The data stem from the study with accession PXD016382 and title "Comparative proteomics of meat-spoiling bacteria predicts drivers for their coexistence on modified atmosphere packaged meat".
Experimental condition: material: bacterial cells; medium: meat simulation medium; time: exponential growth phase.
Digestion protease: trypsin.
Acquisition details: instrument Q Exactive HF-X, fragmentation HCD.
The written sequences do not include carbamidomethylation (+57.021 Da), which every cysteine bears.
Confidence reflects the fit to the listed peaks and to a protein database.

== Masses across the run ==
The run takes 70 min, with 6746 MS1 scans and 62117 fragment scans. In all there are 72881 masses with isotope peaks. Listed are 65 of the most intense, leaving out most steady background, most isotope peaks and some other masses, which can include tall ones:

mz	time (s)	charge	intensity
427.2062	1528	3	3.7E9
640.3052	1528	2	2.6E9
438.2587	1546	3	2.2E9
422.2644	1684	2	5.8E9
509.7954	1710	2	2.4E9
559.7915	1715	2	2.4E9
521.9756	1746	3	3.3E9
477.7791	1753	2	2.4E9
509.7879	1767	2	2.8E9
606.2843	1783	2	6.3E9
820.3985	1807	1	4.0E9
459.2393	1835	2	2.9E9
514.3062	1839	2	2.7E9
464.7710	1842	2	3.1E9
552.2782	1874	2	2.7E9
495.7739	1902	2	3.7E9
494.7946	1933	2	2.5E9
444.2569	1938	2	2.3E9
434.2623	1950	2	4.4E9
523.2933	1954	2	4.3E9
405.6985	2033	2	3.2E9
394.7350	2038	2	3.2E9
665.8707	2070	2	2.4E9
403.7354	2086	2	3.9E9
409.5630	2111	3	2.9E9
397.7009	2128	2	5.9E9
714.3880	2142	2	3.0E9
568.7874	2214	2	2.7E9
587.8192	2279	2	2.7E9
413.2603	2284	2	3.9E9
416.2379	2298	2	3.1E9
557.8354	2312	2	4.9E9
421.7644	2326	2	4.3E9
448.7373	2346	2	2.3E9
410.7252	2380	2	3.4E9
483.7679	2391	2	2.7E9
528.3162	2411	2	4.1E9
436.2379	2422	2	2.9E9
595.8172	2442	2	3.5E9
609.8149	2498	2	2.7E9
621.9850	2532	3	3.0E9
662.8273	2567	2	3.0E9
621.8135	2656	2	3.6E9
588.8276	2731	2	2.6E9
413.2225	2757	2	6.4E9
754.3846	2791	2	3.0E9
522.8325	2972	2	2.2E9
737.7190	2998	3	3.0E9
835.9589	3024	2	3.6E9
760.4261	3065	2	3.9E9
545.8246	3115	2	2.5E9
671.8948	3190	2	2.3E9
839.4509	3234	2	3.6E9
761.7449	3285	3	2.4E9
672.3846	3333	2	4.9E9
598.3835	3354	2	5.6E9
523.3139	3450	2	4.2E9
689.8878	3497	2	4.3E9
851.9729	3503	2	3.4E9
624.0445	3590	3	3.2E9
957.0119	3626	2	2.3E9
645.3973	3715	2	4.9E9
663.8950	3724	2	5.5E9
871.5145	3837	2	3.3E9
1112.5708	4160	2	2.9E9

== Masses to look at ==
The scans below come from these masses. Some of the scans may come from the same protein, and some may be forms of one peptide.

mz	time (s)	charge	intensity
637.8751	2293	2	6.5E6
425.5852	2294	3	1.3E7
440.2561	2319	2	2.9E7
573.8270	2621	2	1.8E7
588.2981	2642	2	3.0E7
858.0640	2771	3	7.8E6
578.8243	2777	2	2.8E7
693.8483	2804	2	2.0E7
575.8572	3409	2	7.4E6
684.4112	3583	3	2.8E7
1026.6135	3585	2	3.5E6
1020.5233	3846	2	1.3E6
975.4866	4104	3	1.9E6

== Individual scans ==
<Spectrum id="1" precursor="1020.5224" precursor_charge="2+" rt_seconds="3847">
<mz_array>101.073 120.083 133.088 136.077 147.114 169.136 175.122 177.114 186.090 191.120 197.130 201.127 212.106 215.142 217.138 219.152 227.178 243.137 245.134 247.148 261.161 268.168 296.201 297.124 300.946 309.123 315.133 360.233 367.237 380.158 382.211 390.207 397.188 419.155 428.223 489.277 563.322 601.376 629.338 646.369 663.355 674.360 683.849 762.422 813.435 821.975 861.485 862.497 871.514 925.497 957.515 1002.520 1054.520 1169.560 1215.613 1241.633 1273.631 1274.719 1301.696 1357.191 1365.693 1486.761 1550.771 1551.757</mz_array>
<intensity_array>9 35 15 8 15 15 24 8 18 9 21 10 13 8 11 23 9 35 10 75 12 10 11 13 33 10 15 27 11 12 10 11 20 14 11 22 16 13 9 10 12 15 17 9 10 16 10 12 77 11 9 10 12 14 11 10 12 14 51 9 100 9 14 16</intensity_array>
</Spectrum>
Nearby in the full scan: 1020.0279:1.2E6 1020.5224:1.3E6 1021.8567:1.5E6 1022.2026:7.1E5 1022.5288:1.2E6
Assigned peaks: no ion series assigned
Likeliest peptide: no confident match

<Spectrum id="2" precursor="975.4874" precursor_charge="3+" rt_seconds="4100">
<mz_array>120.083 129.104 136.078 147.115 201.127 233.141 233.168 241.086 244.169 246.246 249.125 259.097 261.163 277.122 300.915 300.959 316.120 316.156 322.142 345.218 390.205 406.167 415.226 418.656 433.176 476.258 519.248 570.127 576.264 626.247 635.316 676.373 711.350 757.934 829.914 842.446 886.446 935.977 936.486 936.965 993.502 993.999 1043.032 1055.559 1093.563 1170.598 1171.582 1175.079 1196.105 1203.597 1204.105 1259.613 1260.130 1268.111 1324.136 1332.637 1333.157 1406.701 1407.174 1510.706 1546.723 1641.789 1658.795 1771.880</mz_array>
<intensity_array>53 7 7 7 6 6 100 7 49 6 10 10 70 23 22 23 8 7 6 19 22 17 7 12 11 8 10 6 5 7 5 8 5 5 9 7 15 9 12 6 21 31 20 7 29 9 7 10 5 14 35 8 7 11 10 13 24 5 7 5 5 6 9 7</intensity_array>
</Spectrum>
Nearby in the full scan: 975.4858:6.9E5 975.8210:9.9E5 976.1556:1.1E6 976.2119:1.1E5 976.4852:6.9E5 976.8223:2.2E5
Assigned peaks:
233.17 → a2
261.16 → b2
120.08 → immonium F
244.17 → y2
1204.11 → y21++ iso1
994.00 → y17++ iso1
1093.56 → y19++
277.12 → int. FE
390.21 → b3
993.50 → y17++
1043.03 → y18++
345.22 → y3
406.17 → int. FEE
886.45 → y15++
1203.60 → y21++
1332.64 → y23++
936.49 → y16++ iso1
1268.11 → y22++
259.10 → int. EE
519.25 → b4
1324.14 → y23-NH3++
249.13 → int. FE-CO
1175.08 → y20++
829.91 → y14++
935.98 → y16++
1170.60 → y10
1658.80 → y14
676.37 → y6
1259.61 → y22-NH3++
476.26 → y4
1055.56 → y9
241.09 → int. EE-H2O
1771.88 → y15
136.08 → immonium Y
129.10 → y1-H2O
147.12 → y1
322.14 → int. GYT
1641.79 → y14-NH3
576.26 → b5
Likeliest peptide: IFEEGYTVDVINCTIDHELSLMTPK
Estimated confidence: secure, 99%

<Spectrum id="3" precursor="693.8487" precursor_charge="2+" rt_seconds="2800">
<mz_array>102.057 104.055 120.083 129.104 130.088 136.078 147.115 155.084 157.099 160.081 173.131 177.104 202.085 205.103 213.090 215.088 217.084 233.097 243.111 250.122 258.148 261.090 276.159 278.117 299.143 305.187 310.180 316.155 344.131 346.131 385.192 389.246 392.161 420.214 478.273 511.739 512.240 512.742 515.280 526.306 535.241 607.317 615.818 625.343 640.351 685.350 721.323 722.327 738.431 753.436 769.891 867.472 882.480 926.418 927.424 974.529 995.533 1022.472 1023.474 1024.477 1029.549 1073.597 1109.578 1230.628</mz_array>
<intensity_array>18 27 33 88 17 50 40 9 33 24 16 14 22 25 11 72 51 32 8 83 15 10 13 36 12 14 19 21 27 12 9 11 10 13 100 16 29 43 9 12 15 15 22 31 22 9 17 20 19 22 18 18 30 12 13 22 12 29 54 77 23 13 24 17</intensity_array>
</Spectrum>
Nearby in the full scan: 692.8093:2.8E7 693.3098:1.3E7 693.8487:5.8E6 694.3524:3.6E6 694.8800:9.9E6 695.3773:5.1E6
Assigned peaks:
478.27 → y4
129.10 → y1-H2O
250.12 → a2
136.08 → immonium Y
147.12 → y1
278.12 → b2
120.08 → immonium F
625.34 → y5
1109.58 → y9
310.18 → y2
738.43 → y6
867.47 → y7
102.06 → immonium E
130.09 → y1-NH3
995.53 → y8
392.16 → b3
261.09 → b2-NH3
Likeliest peptide: NYNQELFPAYK
Estimated confidence: secure, 99%
Probably co-isolated: MTEPGFWDDGTK (2+, m/z 692.31): b2 233.10, y3 305.19, y4 420.21, y5 535.24, y6 721.32, y9 1022.47

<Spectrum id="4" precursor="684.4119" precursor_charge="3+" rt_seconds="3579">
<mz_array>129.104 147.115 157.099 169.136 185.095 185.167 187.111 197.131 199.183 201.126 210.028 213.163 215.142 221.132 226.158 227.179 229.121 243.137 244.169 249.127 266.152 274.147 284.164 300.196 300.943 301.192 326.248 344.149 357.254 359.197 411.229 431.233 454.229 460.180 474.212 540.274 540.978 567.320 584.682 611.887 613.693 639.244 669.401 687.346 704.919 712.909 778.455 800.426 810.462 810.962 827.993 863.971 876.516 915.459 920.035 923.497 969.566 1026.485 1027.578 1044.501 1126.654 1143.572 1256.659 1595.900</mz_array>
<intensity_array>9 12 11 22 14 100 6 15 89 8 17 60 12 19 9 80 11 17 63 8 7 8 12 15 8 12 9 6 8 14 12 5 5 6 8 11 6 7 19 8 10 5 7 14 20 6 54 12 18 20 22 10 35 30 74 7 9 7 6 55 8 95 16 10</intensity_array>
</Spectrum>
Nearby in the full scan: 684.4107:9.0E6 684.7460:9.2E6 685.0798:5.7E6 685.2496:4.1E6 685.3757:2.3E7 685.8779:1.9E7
Assigned peaks:
185.17 → a2
920.04 → y17++
244.17 → y2
213.16 → b2
778.46 → y14++
876.52 → y16++
827.99 → y15++
704.92 → y13++
584.68 → y16+++
300.20 → b3
147.12 → y1
284.16 → int. VSP
613.69 → y17+++
226.16 → y2-H2O
129.10 → y1-H2O
969.57 → y18++
611.89 → y11++
357.25 → y3
669.40 → y12++
266.15 → int. VSP-H2O
431.23 → int. SPVF
Likeliest peptide: IVSPVFADTIRPLVGELPK
Estimated confidence: secure, 99%
Probably co-isolated: ILVEDLFEYTK (2+, m/z 685.37): b2 227.18, b3 326.25, y3 411.23, y4 540.27, y5 687.35, y6 800.43, y7 915.46, y8 1044.50, y9 1143.57, y10 1256.66

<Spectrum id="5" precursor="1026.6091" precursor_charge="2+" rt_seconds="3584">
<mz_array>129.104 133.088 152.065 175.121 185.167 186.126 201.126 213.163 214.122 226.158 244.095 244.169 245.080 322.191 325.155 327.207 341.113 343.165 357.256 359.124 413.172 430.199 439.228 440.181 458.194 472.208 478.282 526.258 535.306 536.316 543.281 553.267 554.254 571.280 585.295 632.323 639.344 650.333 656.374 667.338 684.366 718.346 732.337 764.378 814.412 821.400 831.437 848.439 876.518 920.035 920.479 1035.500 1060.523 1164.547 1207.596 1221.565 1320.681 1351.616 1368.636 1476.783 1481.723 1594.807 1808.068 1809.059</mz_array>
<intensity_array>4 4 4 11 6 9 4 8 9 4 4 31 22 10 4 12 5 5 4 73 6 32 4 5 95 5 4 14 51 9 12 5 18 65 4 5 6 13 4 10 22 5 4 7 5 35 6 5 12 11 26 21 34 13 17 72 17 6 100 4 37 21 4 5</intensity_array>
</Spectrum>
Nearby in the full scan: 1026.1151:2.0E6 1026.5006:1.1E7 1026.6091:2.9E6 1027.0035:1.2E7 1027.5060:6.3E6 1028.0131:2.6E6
Assigned peaks: no ion series assigned
Likeliest peptide: unidentified

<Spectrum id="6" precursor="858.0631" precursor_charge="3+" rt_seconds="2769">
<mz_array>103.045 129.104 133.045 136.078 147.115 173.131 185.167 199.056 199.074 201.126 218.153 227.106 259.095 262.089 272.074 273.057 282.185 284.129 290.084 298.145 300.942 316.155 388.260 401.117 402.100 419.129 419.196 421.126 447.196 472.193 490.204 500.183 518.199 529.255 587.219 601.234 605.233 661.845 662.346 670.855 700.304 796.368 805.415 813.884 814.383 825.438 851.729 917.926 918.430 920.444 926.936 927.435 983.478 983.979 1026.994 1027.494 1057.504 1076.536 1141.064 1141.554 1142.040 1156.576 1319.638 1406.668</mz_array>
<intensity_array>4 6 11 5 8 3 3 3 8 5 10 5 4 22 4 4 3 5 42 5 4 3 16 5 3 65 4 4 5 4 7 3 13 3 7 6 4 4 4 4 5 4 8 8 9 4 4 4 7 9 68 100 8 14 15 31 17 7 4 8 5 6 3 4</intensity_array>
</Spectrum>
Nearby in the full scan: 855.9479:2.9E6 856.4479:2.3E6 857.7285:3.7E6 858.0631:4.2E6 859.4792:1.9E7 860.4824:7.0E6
Assigned peaks:
927.44 → y17++ iso1
926.94 → y17++
419.13 → b3
290.08 → b2
1027.49 → y19++ iso1
262.09 → a2
1057.50 → y10
388.26 → y4
1026.99 → y19++
983.98 → y18++ iso1
518.20 → b4
133.05 → a1
218.15 → y2
814.38 → y15++ iso1
920.44 → y9
983.48 → y18++
805.42 → y8
813.88 → y15++
147.12 → y1
918.43 → y17-H2O++ iso1
587.22 → b5-H2O
1076.54 → y20++
490.20 → a4
1156.58 → y11
129.10 → y1-H2O
284.13 → int. PEG
136.08 → immonium Y
447.20 → int. PEGY
201.13 → y2-NH3
227.11 → int. PE
298.15 → int. EVS-H2O
401.12 → b3-H2O
700.30 → b6-H2O
605.23 → b5
1406.67 → y13
259.10 → int. EE
917.93 → y17-H2O++
272.07 → b2-H2O
316.16 → int. EVS
1319.64 → y12
529.26 → y10++
500.18 → b4-H2O
Likeliest peptide: CEEVSLPEGYSYVHDSTNDGLAK at M+2
Estimated confidence: secure, 99%

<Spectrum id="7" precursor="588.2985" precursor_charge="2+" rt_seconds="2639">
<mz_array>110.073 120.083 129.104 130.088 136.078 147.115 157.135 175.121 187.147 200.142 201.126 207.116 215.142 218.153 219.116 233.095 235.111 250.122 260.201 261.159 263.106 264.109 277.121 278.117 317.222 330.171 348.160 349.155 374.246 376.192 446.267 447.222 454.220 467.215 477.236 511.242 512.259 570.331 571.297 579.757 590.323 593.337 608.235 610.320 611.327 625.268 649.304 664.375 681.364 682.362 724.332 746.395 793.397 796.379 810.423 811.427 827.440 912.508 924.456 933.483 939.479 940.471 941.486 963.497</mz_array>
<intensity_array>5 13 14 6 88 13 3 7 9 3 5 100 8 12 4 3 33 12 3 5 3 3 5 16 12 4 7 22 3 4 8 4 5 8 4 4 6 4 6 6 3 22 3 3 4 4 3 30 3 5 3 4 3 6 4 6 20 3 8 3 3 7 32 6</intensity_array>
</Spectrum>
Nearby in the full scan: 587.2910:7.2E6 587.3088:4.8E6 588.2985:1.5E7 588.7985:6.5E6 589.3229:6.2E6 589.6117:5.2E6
Assigned peaks:
207.12 → a2
136.08 → immonium Y
235.11 → b2
941.49 → y8
664.38 → y6
593.34 → y5
349.16 → b3
827.44 → y7
278.12 → int. YN
129.10 → y1-H2O
147.12 → y1
120.08 → immonium F
317.22 → y3
218.15 → y2
250.12 → int. YN-CO
924.46 → y8-NH3
446.27 → y4
348.16 → int. AFE
130.09 → y1-NH3
277.12 → int. FE
201.13 → y2-NH3
376.19 → int. FEV
219.12 → int. AF
200.14 → y2-H2O
Likeliest peptide: AYNYAFEVAK
Estimated confidence: secure, 99%

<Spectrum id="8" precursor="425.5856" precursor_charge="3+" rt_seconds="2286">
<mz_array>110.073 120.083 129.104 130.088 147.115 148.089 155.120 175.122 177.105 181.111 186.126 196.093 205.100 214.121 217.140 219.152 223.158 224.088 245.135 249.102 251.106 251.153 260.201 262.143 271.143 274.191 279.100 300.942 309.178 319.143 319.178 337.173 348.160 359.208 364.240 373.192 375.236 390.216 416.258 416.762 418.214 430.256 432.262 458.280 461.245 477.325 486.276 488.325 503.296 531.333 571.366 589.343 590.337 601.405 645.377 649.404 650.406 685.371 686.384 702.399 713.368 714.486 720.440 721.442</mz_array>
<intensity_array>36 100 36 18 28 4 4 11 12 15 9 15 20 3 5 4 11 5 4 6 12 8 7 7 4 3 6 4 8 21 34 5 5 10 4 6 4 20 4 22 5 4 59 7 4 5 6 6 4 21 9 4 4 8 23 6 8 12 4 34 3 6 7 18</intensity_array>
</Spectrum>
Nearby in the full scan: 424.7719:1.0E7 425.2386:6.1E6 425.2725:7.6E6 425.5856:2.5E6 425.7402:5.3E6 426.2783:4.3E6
Assigned peaks:
531.33 → y5
175.12 → y1
430.26 → b4
274.19 → y2
Likeliest peptide: KVMAINSGSLVR
Estimated confidence: probable, 90%
Probably co-isolated: FGNVLGSR (2+, m/z 425.24): b2 205.10, b3 319.14, y3 319.18, b4 418.21, y4 432.26, y6 645.38, y7 702.40

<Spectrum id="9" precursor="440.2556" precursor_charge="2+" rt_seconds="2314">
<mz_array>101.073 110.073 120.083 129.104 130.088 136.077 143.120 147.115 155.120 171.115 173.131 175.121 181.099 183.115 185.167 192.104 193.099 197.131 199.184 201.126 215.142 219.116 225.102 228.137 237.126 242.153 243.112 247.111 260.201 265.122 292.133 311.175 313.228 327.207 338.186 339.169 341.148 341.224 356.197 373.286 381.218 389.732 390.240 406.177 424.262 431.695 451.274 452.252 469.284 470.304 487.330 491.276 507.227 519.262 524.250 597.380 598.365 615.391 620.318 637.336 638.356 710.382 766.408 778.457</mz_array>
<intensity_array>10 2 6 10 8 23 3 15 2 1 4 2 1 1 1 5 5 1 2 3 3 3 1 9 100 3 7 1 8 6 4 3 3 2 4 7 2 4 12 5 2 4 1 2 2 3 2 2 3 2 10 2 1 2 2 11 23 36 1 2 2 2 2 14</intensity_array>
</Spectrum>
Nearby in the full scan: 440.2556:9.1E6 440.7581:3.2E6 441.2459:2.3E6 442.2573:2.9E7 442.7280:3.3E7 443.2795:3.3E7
Assigned peaks:
237.13 → a2
615.39 → y5
136.08 → immonium Y
598.37 → y5-NH3
147.12 → y1
778.46 → y6
356.20 → int. QNL
101.07 → immonium Q
129.10 → y1-H2O
487.33 → y4
228.14 → int. NL
260.20 → y2
130.09 → y1-NH3
243.11 → int. QN
265.12 → b2
373.29 → y3
341.22 → int. NLL
389.73 → y6++
292.13 → int. YQ
469.28 → int. QNLL
406.18 → int. YQN
519.26 → int. YQNL
381.22 → y6-NH3++
470.30 → y4-NH3
247.11 → b2-H2O
620.32 → b5
507.23 → b4
Likeliest peptide: TYQNLLK
Estimated confidence: secure, 99%

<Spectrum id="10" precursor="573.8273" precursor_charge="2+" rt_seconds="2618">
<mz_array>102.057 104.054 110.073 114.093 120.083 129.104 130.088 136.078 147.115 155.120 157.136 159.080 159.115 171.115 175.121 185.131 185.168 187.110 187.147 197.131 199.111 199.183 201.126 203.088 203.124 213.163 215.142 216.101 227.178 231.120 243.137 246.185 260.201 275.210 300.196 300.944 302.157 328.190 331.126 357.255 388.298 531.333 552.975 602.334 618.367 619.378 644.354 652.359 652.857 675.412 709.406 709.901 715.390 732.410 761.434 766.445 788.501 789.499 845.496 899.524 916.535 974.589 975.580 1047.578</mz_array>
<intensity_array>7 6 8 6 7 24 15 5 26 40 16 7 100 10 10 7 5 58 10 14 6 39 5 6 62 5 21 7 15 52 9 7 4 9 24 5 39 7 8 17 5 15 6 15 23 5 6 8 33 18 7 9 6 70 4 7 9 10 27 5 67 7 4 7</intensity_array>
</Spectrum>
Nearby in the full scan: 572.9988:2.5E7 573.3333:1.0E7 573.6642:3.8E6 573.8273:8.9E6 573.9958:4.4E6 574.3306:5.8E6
Against scan 8, the neutral mass is about 128.09 Da lighter. Shared peaks include scan 8's y1 and y5. Moved by the same mass: that scan's b4 to 302.16 (b3 here).
Assigned peaks:
732.41 → y7
916.54 → y9
203.12 → a2
231.12 → b2
302.16 → b3
845.50 → y8
300.20 → int. SLV
618.37 → y6
531.33 → y5
175.12 → y1
1047.58 → y10
104.05 → immonium M
715.39 → y7-NH3
Likeliest peptide: VMAINSGSLVR
Estimated confidence: secure, 99%

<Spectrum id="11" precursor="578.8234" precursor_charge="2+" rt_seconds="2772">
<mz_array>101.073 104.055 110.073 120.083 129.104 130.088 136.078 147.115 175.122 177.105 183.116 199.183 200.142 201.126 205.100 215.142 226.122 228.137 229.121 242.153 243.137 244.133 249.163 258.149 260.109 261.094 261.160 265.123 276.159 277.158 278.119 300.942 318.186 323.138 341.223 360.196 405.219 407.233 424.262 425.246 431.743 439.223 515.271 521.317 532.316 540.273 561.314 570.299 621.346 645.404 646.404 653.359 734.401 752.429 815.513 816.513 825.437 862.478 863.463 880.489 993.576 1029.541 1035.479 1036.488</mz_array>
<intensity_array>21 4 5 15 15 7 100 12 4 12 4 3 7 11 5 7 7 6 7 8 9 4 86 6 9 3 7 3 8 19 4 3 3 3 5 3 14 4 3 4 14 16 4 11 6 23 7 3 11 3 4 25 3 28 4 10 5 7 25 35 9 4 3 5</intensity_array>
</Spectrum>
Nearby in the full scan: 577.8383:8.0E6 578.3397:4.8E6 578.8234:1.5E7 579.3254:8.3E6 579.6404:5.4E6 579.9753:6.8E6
Assigned peaks:
136.08 → immonium Y
249.16 → a2
880.49 → y7
752.43 → y6
653.36 → y5
540.27 → y4
101.07 → immonium Q
277.16 → b2
439.22 → y3
129.10 → y1-H2O
431.74 → y7-H2O++
405.22 → b3
147.12 → y1
993.58 → y8
276.16 → y2
242.15 → int. LQ
200.14 → int. QV-CO
130.09 → y1-NH3
862.48 → y7-H2O
215.14 → int. LT
228.14 → int. QV
258.15 → y2-H2O
341.22 → int. LQV
265.12 → int. TY
Likeliest peptide: YLQVLTYEK
Estimated confidence: secure, 99%

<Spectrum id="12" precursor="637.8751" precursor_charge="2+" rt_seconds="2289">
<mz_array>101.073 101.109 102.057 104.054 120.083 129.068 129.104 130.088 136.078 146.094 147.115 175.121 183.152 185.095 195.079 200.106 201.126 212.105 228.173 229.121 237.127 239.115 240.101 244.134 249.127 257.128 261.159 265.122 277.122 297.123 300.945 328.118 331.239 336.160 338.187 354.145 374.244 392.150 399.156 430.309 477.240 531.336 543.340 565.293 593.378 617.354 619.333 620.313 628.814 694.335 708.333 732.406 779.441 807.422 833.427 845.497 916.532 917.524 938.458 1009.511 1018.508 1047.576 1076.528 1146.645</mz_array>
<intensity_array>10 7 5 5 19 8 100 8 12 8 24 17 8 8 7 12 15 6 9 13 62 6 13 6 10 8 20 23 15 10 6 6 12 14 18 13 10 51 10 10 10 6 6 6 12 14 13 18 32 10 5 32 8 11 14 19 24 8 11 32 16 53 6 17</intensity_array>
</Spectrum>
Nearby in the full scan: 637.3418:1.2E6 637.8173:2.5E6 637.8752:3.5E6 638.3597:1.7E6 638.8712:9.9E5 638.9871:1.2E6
Compared with scan 10, this peptide measures about 128.10 Da heavier. Recurring here: scan 10's y1, y5, y7, y8, y9 and y10.
Assigned peaks:
1047.58 → y10
732.41 → y7
916.53 → y9
845.50 → y8
1146.65 → y11
175.12 → y1
228.17 → b2
101.11 → a1
531.34 → y5
543.34 → b5
104.05 → immonium M
Likeliest peptide: KVMAINSGSLVR
Estimated confidence: secure, 99%

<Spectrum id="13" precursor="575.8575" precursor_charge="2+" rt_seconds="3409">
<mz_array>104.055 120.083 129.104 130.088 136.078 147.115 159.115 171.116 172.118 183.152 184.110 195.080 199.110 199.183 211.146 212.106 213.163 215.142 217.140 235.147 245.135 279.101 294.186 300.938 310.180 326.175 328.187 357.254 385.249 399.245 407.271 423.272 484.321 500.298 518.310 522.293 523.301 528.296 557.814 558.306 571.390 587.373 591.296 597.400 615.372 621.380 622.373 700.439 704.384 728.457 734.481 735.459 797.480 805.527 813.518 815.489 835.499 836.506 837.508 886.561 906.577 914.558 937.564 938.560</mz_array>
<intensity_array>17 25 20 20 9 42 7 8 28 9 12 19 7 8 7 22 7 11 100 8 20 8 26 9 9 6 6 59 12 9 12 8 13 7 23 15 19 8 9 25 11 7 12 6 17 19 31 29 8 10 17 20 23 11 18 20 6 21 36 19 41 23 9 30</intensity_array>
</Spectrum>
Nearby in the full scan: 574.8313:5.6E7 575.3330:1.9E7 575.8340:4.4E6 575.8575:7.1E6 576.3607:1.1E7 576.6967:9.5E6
Assigned peaks:
217.14 → a2
147.12 → y1
906.58 → y8
129.10 → y1-H2O
245.14 → b2
130.09 → y1-NH3
104.06 → immonium M
385.25 → int. TAIV
805.53 → y7
310.18 → y2
136.08 → immonium Y
Likeliest peptide: MITAIVVLYK
Estimated confidence: secure, 99%

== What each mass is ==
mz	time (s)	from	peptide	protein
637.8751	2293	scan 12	KVMAINSGSLVR	Glycosyltransferase 2-like domain-containing protein (A0A7Z8G6Z4)
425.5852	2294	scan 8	KVMAINSGSLVR	Glycosyltransferase 2-like domain-containing protein (A0A7Z8G6Z4)
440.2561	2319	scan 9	TYQNLLK	Glycosyltransferase 2-like domain-containing protein (A0A7Z8G6Z4)
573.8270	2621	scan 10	VMAINSGSLVR	Glycosyltransferase 2-like domain-containing protein (A0A7Z8G6Z4)
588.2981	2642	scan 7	AYNYAFEVAK	a variant or close relative of Glycosyltransferase 2-like domain-containing protein (A0A7Z8G6Z4)
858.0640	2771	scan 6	CEEVSLPEGYSYVHDSTNDGLAK at M+2	Glycosyltransferase 2-like domain-containing protein (A0A7Z8G6Z4)
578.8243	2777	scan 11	YLQVLTYEK	Glycosyltransferase 2-like domain-containing protein (A0A7Z8G6Z4)
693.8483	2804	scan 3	NYNQELFPAYK	Glycosyltransferase 2-like domain-containing protein (A0A7Z8G6Z4)
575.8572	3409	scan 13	MITAIVVLYK	Glycosyltransferase 2-like domain-containing protein (A0A7Z8G6Z4)
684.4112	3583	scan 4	IVSPVFADTIRPLVGELPK	Glycosyltransferase 2-like domain-containing protein (A0A7Z8G6Z4)
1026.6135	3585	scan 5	unlabelled	-
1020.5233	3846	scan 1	unlabelled	-
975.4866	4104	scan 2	IFEEGYTVDVINCTIDHELSLMTPK	Glycosyltransferase 2-like domain-containing protein (A0A7Z8G6Z4)

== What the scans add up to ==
- Scans 2, 3, 4, 6, 7, 8, 9, 10, 11, 12 and 13: 10 peptides of Glycosyltransferase 2-like domain-containing protein (CKN69_00255, A0A7Z8G6Z4) or of its close relatives.